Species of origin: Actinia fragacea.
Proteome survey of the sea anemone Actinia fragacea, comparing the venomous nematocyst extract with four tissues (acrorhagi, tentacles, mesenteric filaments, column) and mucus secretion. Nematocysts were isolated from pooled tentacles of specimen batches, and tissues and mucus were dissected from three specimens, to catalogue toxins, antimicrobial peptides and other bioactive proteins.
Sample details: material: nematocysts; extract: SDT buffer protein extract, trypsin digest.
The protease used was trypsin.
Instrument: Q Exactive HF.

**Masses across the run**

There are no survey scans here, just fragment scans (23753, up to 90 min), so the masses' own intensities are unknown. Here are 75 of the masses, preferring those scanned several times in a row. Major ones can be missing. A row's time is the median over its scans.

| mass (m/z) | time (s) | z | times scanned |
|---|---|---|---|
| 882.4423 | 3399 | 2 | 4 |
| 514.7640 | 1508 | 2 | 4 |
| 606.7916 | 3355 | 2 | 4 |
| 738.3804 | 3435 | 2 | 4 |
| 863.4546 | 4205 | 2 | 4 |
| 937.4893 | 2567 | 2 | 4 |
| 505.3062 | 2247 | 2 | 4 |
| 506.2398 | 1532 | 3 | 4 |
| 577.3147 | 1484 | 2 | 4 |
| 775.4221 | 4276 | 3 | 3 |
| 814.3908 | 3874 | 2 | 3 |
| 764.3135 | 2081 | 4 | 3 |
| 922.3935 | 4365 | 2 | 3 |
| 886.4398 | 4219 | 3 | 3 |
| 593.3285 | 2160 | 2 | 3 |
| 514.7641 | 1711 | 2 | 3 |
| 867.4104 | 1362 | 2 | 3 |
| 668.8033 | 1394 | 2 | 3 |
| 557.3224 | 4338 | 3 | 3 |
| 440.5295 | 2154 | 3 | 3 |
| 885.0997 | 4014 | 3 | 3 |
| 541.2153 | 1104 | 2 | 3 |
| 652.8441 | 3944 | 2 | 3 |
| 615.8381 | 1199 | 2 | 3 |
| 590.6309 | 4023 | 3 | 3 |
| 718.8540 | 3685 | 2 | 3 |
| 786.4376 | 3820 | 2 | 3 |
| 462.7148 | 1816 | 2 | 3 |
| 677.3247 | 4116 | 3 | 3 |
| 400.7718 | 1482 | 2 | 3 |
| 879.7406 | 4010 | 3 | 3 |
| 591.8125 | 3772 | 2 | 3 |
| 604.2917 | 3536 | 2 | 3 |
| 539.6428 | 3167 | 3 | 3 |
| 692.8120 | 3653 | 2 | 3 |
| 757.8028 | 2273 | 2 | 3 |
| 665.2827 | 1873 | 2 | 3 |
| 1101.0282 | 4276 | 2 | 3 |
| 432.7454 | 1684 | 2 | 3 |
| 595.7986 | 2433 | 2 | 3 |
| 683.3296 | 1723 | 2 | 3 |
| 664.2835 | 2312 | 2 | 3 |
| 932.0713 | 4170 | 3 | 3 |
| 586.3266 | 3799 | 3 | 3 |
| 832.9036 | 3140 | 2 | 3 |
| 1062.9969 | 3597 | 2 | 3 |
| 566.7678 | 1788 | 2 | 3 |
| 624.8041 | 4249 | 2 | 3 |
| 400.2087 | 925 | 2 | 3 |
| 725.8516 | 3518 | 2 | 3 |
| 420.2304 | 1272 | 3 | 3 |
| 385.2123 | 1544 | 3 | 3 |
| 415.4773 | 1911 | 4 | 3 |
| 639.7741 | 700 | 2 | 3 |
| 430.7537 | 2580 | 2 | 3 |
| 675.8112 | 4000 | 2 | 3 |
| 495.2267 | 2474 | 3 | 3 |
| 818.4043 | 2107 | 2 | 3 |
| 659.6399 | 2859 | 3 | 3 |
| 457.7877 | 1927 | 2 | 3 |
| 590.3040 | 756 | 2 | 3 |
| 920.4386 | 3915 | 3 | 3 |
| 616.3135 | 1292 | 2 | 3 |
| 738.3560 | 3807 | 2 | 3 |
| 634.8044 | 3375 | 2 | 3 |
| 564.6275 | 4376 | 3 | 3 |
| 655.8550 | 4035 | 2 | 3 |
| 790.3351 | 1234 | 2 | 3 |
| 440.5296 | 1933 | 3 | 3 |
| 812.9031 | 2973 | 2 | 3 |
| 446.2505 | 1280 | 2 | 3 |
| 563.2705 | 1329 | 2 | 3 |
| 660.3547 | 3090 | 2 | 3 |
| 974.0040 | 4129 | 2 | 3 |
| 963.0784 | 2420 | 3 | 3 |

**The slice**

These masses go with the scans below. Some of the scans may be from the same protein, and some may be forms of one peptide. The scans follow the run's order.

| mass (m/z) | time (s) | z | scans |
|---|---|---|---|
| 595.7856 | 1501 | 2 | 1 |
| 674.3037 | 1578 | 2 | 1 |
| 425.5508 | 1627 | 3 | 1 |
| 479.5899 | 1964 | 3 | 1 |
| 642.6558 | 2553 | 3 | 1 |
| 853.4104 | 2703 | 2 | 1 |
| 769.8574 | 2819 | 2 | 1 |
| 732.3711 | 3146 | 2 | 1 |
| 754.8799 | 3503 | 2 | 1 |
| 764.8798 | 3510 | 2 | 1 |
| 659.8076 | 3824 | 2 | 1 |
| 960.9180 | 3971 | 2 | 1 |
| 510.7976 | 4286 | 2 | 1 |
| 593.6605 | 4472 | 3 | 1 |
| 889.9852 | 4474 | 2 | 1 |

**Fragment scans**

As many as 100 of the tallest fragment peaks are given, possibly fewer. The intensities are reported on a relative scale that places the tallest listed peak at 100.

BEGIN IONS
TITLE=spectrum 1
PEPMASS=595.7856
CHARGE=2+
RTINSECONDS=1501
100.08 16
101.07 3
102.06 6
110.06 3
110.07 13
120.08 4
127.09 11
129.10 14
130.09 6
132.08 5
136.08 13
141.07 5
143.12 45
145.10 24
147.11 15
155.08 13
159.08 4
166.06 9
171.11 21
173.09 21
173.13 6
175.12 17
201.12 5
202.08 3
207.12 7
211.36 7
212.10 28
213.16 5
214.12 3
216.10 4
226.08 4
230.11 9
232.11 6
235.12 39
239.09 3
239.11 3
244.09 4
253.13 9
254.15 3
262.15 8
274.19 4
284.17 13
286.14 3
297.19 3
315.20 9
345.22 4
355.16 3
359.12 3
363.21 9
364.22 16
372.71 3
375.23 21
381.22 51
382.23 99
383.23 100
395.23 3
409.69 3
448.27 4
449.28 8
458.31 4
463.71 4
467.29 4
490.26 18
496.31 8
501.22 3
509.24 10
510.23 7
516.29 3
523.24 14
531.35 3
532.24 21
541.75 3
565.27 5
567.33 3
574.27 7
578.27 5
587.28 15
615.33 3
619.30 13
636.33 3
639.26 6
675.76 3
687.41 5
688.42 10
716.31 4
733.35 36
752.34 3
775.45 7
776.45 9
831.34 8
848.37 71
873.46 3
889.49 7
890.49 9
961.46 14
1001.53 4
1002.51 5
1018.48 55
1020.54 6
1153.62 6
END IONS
Shortlist: {"ATGLDNEDLSR": "confident"}
Source protein: Endonuclease/exonuclease/phosphatase family domain-containing protein 1 (LOC116292565, A0A6P8HH86, Actinia tenebrosa)
Ions assigned:
102.06: immonium E
145.10: a2
155.08: b2-H2O
173.09: b2
175.12: y1
212.10: b3-H2O
230.11: b3
262.15: y2
286.14: internal GLD
359.12: internal DNE
375.23: y3
490.26: y4
501.22: y9-NH3²⁺
619.30: y5
716.31: y6-NH3
733.35: y6
831.34: y7-NH3
848.37: y7
961.46: y8
1018.48: y9

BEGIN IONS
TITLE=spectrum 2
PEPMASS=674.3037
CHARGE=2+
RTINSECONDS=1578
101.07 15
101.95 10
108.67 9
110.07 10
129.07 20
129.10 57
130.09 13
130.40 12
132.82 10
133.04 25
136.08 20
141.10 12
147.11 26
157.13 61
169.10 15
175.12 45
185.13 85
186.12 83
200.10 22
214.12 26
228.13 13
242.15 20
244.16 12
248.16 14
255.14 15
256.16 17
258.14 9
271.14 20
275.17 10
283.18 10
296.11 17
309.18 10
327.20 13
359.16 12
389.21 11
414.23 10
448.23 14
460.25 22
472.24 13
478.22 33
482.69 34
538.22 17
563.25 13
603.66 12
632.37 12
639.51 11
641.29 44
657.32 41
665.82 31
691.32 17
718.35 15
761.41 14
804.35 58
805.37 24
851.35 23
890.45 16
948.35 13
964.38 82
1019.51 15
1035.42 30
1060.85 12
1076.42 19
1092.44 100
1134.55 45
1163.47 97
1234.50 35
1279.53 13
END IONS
Shortlist: {"IAAGAC(cam)YYSSER": "confident"}
Source protein: Uncharacterized protein LOC116301308 (LOC116301308, A0A6P8IHK8, Actinia tenebrosa)
Ions assigned:
101.07: internal AG-CO
129.07: internal AG
133.04: immonium C(cam)
136.08: immonium Y
157.13: a2
175.12: y1
185.13: b2
200.10: internal AAG
256.16: b3
271.14: internal AAGA
478.22: y4
482.69: y7²⁺
641.29: y5
804.35: y6
964.38: y7
1035.42: y8
1092.44: y9
1163.47: y10
1234.50: y11
Likely interfering peptide: AAIQNC(cam)QDSWR/2 at m/z 674.81, with y3 448.23, y4 563.25, y5 691.32, y6 851.35

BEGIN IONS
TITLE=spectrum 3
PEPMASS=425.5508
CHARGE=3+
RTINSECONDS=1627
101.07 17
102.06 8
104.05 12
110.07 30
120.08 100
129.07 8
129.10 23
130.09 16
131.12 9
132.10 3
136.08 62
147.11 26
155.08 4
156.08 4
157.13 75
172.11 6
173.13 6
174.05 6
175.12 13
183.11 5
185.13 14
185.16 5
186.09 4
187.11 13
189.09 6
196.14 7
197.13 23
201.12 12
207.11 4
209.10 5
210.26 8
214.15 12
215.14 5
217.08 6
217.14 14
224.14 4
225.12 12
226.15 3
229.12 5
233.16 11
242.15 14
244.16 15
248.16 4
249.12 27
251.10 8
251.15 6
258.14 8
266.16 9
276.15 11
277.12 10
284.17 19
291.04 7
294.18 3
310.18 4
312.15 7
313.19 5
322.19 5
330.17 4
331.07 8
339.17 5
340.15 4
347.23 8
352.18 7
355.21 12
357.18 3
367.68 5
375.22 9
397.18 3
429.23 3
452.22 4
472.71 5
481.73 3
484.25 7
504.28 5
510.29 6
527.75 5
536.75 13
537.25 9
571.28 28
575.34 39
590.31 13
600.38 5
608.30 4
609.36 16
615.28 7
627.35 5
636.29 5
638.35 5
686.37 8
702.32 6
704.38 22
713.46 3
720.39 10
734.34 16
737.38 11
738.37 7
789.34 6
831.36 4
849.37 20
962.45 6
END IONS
Shortlist: {"AIQLDYSEAHK": "confident"}
Source protein: 26S proteasome regulatory subunit RPN3 (LOC116304446, A0A6P8IS90, Actinia tenebrosa)
Ions assigned:
101.07: immonium Q
102.06: immonium E
110.07: immonium H
129.10: y1-H2O
130.09: y1-NH3
136.08: immonium Y
147.11: y1
157.13: a2
185.13: b2
266.16: y2-H2O
284.17: y2
313.19: b3
355.21: y3
357.18: internal QLD
367.68: y6²⁺
481.73: y8²⁺
484.25: y4
536.75: y9-H2O²⁺
537.25: y9-NH3²⁺
571.28: y5
734.34: y6
831.36: y7-H2O
849.37: y7
962.45: y8

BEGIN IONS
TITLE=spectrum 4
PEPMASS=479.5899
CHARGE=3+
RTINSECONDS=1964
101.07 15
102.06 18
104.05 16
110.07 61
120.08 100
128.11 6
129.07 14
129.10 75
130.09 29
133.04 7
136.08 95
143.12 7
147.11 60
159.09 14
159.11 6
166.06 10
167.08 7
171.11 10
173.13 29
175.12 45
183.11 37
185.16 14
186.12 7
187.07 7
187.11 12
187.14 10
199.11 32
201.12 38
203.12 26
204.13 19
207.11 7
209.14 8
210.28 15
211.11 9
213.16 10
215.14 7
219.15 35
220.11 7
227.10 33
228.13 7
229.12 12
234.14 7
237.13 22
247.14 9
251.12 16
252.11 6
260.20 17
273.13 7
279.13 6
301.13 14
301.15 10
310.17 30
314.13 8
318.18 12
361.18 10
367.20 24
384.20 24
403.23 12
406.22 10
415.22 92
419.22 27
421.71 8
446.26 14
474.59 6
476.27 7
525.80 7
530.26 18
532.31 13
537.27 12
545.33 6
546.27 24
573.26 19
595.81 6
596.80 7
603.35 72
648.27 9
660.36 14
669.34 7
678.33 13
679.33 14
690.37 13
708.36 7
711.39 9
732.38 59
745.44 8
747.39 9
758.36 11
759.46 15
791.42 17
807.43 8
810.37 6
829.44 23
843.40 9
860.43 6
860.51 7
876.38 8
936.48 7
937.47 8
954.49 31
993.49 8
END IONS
Shortlist: {"VFVHYTGTLTNGK": "confident"}
Source protein: peptidylprolyl isomerase (LOC116296133, A0A6P8HX91, Actinia tenebrosa)
Ions assigned:
110.07: immonium H
120.08: immonium F
129.10: y1-H2O
130.09: y1-NH3
136.08: immonium Y
147.11: y1
186.12: y2-H2O
187.11: y2-NH3
204.13: y2
219.15: a2
247.14: b2
301.15: y3-NH3
318.18: y3
384.20: internal FVH
419.22: y4
532.31: y5
537.27: y10-H2O²⁺
546.27: y10²⁺
595.81: y11²⁺
669.34: y12²⁺
690.37: y7
791.42: y8
936.48: y9-H2O
937.47: y9-NH3
954.49: y9

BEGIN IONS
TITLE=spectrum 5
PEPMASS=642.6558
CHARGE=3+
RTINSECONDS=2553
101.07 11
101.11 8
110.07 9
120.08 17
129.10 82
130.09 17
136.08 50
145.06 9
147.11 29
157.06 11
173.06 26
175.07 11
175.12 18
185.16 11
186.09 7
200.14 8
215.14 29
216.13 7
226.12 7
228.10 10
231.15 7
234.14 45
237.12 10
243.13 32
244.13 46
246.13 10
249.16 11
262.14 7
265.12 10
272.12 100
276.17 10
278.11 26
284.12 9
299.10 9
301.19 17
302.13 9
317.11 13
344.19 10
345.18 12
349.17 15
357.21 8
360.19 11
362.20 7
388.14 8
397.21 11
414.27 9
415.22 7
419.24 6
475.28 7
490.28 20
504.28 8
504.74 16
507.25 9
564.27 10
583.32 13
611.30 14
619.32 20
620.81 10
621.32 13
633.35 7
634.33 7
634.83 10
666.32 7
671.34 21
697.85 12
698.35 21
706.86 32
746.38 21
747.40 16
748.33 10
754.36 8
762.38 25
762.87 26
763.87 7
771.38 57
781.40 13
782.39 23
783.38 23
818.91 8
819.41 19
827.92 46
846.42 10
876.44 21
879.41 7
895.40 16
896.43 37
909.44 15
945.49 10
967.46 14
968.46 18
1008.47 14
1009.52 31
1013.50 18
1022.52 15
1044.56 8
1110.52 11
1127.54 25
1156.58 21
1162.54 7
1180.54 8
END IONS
Shortlist: {"DGVIEATINHENGTLQSK": "confident"}
Source protein: 26S proteasome regulatory subunit RPN3 (LOC116304446, A0A6P8IS90, Actinia tenebrosa)
Ions assigned:
101.07: immonium Q
101.11: immonium K
110.07: immonium H
129.10: y1-H2O
130.09: y1-NH3
145.06: a2
147.11: y1
173.06: b2
215.14: internal TI
216.13: y2-H2O
234.14: y2
243.13: internal IE
244.13: a3
272.12: b3
284.12: internal EAT-H2O
302.13: internal EAT
344.19: y3-H2O
345.18: y3-NH3
362.20: y3
415.22: internal IEAT
475.28: y4
507.25: y9²⁺
564.27: y10²⁺
620.81: y11²⁺
621.32: y11²⁺ 13C
633.35: y6
671.34: y12²⁺
697.85: y13-H2O²⁺
698.35: y13-NH3²⁺
706.86: y13²⁺
747.40: y7
762.38: y14-H2O²⁺
762.87: y14-H2O²⁺ 13C
771.38: y14²⁺
781.40: b8-H2O
818.91: y15-H2O²⁺
819.41: y15-NH3²⁺
827.92: y15²⁺
876.44: y8
896.43: b9-NH3
1013.50: y9
1110.52: y10-NH3
1127.54: y10
1162.54: b11-NH3

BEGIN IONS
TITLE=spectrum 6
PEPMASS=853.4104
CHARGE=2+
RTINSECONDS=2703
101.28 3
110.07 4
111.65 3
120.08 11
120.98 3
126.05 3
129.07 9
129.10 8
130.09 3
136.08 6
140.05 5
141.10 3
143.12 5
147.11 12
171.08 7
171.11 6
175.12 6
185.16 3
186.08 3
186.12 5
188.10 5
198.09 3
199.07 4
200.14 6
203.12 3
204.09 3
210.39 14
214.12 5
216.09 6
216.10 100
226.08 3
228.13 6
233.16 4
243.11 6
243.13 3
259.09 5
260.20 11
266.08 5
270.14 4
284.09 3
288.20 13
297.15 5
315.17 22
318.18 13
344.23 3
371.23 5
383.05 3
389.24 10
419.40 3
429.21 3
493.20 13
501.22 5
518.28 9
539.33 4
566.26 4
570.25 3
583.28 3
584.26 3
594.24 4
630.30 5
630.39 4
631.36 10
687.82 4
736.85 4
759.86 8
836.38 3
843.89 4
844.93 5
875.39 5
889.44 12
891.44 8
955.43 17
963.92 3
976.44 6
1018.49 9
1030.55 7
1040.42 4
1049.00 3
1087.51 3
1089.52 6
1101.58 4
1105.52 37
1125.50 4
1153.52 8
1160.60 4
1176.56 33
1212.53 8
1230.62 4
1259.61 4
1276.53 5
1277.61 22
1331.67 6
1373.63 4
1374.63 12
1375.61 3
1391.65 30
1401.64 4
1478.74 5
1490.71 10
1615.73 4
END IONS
Shortlist: {"TNVNTASEEELEELK": "confident"}
Source protein: Endonuclease/exonuclease/phosphatase family domain-containing protein 1 (LOC116292565, A0A6P8HH86, Actinia tenebrosa)
Ions assigned:
129.10: y1-H2O
130.09: y1-NH3
147.11: y1
186.12: internal NV-CO
188.10: a2
198.09: b2-H2O
199.07: b2-NH3
214.12: internal NV
216.10: b2
243.13: internal EL
259.09: internal EE
260.20: y2
297.15: b3-H2O
315.17: b3
371.23: y3-H2O
389.24: y3
429.21: b4
501.22: internal EEEL
518.28: y4
583.28: b6-H2O
584.26: b6-NH3
630.30: y11-H2O²⁺
631.36: y5
889.44: y7
1018.49: y8
1087.51: y9-H2O
1105.52: y9
1176.56: y10
1277.61: y11
1373.63: y12-H2O
1374.63: y12-NH3
1391.65: y12
1490.71: y13

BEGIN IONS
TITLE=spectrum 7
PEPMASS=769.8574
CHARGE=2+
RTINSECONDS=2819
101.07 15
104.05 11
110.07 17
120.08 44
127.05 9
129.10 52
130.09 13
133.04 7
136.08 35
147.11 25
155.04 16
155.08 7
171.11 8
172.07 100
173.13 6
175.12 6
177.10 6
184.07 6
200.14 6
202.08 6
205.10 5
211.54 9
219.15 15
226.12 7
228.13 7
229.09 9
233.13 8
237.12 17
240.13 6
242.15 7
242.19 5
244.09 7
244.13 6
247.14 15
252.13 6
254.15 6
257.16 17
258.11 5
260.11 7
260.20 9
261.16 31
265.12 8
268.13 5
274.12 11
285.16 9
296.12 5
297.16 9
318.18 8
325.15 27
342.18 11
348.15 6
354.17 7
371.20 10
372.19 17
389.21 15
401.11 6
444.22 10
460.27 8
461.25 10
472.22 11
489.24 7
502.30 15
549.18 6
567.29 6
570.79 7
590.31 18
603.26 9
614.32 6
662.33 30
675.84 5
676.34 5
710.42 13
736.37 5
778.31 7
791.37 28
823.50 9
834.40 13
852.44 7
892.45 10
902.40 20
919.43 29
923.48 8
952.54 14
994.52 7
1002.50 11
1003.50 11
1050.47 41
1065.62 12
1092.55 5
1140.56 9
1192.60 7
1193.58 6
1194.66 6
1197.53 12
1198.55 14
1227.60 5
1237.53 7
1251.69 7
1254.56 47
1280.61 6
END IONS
Shortlist: {"GNIGFMQEC(cam)LQNK": "confident"}
Source protein: Osteoclast-stimulating factor 1 (LOC116295876, A0A6P8I444, Actinia tenebrosa)
Ions assigned:
101.07: immonium Q
104.05: immonium M
120.08: immonium F
129.10: y1-H2O
130.09: y1-NH3
133.04: immonium C(cam)
147.11: y1
155.04: b2-NH3
171.11: internal IG
172.07: b2
177.10: internal GF-CO
200.14: internal NI-CO
205.10: internal GF
228.13: internal NI
242.15: internal LQ
244.13: y2-NH3
257.16: a3
258.11: internal QE
260.11: internal MQ
261.16: y2
268.13: b3-NH3
274.12: internal C(cam)L
285.16: b3
318.18: internal IGF
325.15: b4-NH3
342.18: b4
371.20: y3-H2O
372.19: y3-NH3
389.21: y3
461.25: a5
472.22: b5-NH3
489.24: b5
502.30: y4
549.18: internal MQEC(cam)
603.26: b6-NH3
662.33: y5
791.37: y6
902.40: y7-NH3
919.43: y7
1050.47: y8
1197.53: y9
1237.53: y10-NH3
1254.56: y10

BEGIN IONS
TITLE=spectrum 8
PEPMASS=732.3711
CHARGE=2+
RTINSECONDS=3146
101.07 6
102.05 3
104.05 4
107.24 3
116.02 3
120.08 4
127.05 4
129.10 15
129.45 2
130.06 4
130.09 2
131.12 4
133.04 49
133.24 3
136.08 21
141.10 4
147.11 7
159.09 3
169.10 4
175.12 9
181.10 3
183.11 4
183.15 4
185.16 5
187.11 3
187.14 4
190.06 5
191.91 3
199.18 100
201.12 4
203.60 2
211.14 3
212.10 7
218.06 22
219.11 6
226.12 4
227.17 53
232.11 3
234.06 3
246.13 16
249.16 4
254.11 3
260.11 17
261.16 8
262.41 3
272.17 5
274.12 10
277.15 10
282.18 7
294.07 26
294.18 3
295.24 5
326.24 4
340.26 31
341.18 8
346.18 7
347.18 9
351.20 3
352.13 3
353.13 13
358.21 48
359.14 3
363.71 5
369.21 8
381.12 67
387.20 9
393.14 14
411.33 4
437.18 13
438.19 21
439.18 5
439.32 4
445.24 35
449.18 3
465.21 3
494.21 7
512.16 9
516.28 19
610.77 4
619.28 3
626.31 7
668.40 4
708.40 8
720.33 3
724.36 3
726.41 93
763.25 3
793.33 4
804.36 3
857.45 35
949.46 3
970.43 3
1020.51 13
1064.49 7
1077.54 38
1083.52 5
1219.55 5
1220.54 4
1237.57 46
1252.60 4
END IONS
Shortlist: {"LIC(cam)GYMPLASPNK": "confident"}
Source protein: 26S proteasome regulatory subunit RPN3 (LOC116304446, A0A6P8IS90, Actinia tenebrosa)
Ions assigned:
104.05: immonium M
129.10: y1-H2O
130.09: y1-NH3
133.04: immonium C(cam)
136.08: immonium Y
147.11: y1
183.15: internal PL-CO
190.06: internal C(cam)G-CO
199.18: a2
211.14: internal PL
212.10: internal PN
218.06: internal C(cam)G
227.17: b2
246.13: internal IC(cam)-CO
261.16: y2
274.12: internal IC(cam)
282.18: internal PLA
341.18: y3-NH3
352.13: internal GYM
358.21: y3
363.71: y7²⁺
369.21: internal PLAS
381.12: internal C(cam)GY
387.20: b3
445.24: y4
449.18: internal GYMP
494.21: internal IC(cam)GY
512.16: internal C(cam)GYM
516.28: y5
610.77: y11-NH3²⁺
619.28: y11²⁺
708.40: y7-H2O
726.41: y7
857.45: y8
1020.51: y9
1077.54: y10
1219.55: y11-H2O
1220.54: y11-NH3
1237.57: y11

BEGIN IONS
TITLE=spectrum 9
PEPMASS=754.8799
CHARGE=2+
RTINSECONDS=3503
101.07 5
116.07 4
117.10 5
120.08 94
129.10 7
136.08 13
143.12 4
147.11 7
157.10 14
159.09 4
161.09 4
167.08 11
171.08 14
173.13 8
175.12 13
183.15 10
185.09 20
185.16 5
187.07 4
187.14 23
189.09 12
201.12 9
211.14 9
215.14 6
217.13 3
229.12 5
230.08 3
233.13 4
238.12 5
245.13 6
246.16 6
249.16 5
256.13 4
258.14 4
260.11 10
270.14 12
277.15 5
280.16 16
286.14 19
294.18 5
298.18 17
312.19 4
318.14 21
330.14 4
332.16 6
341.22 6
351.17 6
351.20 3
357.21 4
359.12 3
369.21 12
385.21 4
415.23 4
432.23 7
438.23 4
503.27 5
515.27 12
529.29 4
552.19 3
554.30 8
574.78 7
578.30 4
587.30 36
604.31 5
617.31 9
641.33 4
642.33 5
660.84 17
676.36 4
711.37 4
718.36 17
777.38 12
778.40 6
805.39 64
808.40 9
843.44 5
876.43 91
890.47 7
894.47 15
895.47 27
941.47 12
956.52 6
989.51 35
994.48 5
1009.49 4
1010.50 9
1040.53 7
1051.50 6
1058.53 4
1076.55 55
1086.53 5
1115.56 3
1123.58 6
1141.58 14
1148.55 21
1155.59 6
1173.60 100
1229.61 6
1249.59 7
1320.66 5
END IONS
Shortlist: {"STFPSLASTNAWAR": "confident"}
Source protein: 26S proteasome regulatory subunit RPN3 (LOC116304446, A0A6P8IS90, Actinia tenebrosa)
Ions assigned:
120.08: immonium F
157.10: internal PS-CO
159.09: immonium W
161.09: a2
167.08: internal PS-H2O
171.08: b2-H2O
173.13: internal SL-CO
175.12: y1
185.09: internal PS
189.09: b2
201.12: internal SL
217.13: internal FP-CO
245.13: internal FP
246.16: y2
280.16: internal PSL-H2O
298.18: internal PSL
318.14: b3-H2O
332.16: internal FPS
369.21: internal PSLA
432.23: y3
503.27: y4
578.30: y11-H2O²⁺
587.30: y11²⁺
617.31: y5
660.84: y12²⁺
718.36: y6
805.39: y7
876.43: y8
989.51: y9
1058.53: y10-H2O
1076.55: y10
1155.59: y11-H2O
1173.60: y11
1320.66: y12

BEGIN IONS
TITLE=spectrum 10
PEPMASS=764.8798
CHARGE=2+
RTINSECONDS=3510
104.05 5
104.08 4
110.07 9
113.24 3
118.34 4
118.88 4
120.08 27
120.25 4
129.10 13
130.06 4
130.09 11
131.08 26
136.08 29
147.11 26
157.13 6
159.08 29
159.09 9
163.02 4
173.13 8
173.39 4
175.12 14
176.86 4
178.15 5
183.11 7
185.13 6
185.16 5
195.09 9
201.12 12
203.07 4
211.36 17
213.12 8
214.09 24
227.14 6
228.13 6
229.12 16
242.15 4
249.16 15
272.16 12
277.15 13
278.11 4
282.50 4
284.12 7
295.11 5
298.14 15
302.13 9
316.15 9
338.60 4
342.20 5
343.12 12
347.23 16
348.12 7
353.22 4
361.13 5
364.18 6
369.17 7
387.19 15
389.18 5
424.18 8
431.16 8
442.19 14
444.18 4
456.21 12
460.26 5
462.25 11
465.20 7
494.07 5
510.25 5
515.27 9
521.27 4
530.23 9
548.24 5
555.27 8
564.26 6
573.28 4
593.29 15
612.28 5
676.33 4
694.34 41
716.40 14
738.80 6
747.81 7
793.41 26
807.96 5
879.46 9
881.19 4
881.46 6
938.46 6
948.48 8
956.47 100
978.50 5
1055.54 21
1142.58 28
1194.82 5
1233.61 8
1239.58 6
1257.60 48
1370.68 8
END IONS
Shortlist: none found

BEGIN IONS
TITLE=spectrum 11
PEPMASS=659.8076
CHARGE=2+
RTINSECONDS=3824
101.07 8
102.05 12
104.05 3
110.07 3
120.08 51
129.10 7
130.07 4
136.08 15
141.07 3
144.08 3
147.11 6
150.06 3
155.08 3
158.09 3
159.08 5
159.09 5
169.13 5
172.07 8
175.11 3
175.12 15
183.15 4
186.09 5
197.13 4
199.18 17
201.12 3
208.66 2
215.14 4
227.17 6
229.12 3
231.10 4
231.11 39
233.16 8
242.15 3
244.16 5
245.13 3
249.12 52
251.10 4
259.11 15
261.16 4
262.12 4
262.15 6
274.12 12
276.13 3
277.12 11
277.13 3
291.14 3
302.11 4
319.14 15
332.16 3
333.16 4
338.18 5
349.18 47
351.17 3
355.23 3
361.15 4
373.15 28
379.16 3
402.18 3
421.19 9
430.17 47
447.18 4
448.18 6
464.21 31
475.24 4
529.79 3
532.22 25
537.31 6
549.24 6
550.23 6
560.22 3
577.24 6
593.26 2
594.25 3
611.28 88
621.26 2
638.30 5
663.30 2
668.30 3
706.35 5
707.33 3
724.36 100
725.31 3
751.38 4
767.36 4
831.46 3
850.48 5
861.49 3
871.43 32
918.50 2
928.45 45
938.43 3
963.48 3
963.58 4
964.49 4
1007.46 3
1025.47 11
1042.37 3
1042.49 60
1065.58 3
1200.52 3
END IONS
Shortlist: {"EFNGFLFDSSR": "confident"}
Source protein: Endonuclease/exonuclease/phosphatase family domain-containing protein 1 (LOC116292565, A0A6P8HH86, Actinia tenebrosa)
Ions assigned:
102.05: a1
120.08: immonium F
144.08: internal NG-CO
158.09: y1-NH3
172.07: internal NG
175.12: y1
233.16: internal FL-CO
245.13: y2-NH3
249.12: a2
259.11: b2-H2O
261.16: internal FL
262.12: internal FN
262.15: y2
277.12: b2
319.14: internal FNG
332.16: y3-NH3
349.18: y3
373.15: b3-H2O
430.17: b4-H2O
447.18: y4-NH3
448.18: b4
464.21: y4
577.24: b5-H2O
593.26: y5-H2O
594.25: y5-NH3
611.28: y5
706.35: y6-H2O
707.33: y6-NH3
724.36: y6
871.43: y7
928.45: y8
1025.47: y9-NH3
1042.49: y9

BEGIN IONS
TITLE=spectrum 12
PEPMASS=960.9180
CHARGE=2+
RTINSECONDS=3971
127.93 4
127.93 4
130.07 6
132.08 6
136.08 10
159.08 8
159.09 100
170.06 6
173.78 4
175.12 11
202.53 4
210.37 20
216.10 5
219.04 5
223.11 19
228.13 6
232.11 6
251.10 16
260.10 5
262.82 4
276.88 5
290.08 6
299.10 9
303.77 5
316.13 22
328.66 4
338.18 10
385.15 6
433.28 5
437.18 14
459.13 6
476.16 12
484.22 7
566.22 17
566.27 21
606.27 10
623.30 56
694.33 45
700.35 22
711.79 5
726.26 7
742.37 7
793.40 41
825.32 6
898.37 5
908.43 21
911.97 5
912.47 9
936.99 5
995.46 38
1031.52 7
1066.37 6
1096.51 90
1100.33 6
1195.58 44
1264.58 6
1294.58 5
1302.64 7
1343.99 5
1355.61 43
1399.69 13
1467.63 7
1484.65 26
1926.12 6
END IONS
Shortlist: {"SYWEC(cam)VTSDVAGPMYR": "confident"}
Source protein: Endonuclease/exonuclease/phosphatase family domain-containing protein 1 (LOC116292565, A0A6P8HH86, Actinia tenebrosa)
Ions assigned:
136.08: immonium Y
159.09: immonium W
175.12: y1
223.11: a2
228.13: internal VAG
232.11: internal C(cam)V-CO
251.10: b2
260.10: internal C(cam)V
290.08: internal EC(cam)
316.13: internal WE
338.18: y2
437.18: b3
476.16: internal WEC(cam)
566.22: b4
566.27: y4
606.27: y5-NH3
623.30: y5
694.33: y6
726.26: b5
793.40: y7
825.32: b6
908.43: y8
995.46: y9
1096.51: y10
1195.58: y11
1355.61: y12
1467.63: y13-NH3
1484.65: y13

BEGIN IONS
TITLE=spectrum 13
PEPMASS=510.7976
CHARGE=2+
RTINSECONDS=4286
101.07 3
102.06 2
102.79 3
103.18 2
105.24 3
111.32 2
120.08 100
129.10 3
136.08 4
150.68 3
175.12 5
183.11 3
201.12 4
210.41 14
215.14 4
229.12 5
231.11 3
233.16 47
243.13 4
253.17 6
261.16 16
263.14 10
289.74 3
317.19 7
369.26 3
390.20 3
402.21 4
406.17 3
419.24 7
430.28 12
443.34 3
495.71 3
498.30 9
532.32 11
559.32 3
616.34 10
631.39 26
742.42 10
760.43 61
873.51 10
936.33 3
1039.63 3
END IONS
Shortlist: {"FLEVLRPF": "confident"}
Source protein: Protein transport protein Sec61 subunit alpha (LOC116288473, A0A6P8H711, Actinia tenebrosa)
Ions assigned:
102.06: immonium E
120.08: immonium F
201.12: internal EV-CO
215.14: internal LE-CO
229.12: internal EV
233.16: a2
243.13: internal LE
261.16: b2
263.14: y2
369.26: internal VLR
390.20: b3
402.21: y3-NH3
419.24: y3
498.30: internal EVLR
532.32: y4
631.39: y5
742.42: y6-H2O
760.43: y6
873.51: y7

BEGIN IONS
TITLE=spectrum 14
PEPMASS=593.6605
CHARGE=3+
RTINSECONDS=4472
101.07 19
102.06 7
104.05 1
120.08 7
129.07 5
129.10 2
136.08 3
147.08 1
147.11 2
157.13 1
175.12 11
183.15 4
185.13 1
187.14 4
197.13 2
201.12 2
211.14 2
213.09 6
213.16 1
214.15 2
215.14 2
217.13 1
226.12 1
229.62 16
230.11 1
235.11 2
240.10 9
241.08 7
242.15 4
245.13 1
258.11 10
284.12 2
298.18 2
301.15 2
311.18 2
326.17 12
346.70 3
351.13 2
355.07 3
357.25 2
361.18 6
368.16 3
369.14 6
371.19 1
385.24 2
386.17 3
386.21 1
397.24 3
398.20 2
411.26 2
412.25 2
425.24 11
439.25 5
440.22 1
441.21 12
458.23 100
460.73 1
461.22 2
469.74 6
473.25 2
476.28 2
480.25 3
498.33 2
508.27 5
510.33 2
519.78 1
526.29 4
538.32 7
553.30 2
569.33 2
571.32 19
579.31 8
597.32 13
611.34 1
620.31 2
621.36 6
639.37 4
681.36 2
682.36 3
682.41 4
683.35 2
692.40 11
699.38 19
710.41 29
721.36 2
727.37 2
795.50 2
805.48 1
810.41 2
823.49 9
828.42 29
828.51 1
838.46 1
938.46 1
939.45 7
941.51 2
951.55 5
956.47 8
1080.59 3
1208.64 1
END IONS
Shortlist: not identified

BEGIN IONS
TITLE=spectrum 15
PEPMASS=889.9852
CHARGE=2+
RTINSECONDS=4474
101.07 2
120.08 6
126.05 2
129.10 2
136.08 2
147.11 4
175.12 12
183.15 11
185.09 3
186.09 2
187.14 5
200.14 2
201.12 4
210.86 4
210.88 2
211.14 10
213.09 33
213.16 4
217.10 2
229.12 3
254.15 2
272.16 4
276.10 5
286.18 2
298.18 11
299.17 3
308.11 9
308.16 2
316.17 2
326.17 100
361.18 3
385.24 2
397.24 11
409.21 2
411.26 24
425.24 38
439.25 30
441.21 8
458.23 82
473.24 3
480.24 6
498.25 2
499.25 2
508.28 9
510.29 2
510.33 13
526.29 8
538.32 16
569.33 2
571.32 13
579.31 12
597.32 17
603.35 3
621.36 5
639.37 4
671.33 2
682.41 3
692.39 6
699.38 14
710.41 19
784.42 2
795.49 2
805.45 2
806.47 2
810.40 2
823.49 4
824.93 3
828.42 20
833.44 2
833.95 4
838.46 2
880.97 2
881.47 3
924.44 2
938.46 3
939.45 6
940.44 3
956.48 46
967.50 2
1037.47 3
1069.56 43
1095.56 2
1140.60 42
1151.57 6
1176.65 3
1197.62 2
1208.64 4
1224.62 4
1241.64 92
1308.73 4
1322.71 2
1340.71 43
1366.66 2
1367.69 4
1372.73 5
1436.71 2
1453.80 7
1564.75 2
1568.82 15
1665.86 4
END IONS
Shortlist: no confident match

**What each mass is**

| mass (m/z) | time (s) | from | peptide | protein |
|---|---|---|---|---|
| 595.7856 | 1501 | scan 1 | ATGLDNEDLSR | Endonuclease/exonuclease/phosphatase family domain-containing protein 1 (A0A6P8HH86) |
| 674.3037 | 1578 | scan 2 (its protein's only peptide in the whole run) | IAAGAC(cam)YYSSER | Uncharacterized protein LOC116301308 (A0A6P8IHK8) (rests on one peptide) |
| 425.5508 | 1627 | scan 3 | AIQLDYSEAHK | 26S proteasome regulatory subunit RPN3 (A0A6P8IS90) |
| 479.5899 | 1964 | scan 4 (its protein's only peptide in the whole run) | VFVHYTGTLTNGK | peptidylprolyl isomerase (A0A6P8HX91) (rests on one peptide) |
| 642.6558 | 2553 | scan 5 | DGVIEATINHENGTLQSK | 26S proteasome regulatory subunit RPN3 (A0A6P8IS90) |
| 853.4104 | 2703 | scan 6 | TNVNTASEEELEELK | Endonuclease/exonuclease/phosphatase family domain-containing protein 1 (A0A6P8HH86) |
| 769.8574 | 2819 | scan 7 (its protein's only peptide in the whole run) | GNIGFMQEC(cam)LQNK | Osteoclast-stimulating factor 1 (A0A6P8I444) (rests on one peptide) |
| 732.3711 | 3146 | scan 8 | LIC(cam)GYMPLASPNK | 26S proteasome regulatory subunit RPN3 (A0A6P8IS90) |
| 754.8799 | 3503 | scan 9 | STFPSLASTNAWAR | 26S proteasome regulatory subunit RPN3 (A0A6P8IS90) |
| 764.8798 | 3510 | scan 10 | unknown | - |
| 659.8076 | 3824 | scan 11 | EFNGFLFDSSR | Endonuclease/exonuclease/phosphatase family domain-containing protein 1 (A0A6P8HH86) |
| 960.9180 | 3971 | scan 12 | SYWEC(cam)VTSDVAGPMYR | Endonuclease/exonuclease/phosphatase family domain-containing protein 1 (A0A6P8HH86) |
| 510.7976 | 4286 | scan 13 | FLEVLRPF | Protein transport protein Sec61 subunit alpha (A0A6P8H711) |
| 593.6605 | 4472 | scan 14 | unknown | - |
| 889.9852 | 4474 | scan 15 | unknown | - |

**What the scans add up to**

- Scans 1, 6, 11 and 12: 4 peptides of Endonuclease/exonuclease/phosphatase family domain-containing protein 1 (LOC116292565, A0A6P8HH86, Actinia tenebrosa). These scans cover residues 152-166, 313-328, 331-341 and 386-396 of its 543 residues.
- Scans 3, 5, 8 and 9: 4 peptides of 26S proteasome regulatory subunit RPN3 (LOC116304446, A0A6P8IS90, Actinia tenebrosa). These scans cover residues 81-93, 240-253, 263-273 and 410-427 of its 499 residues.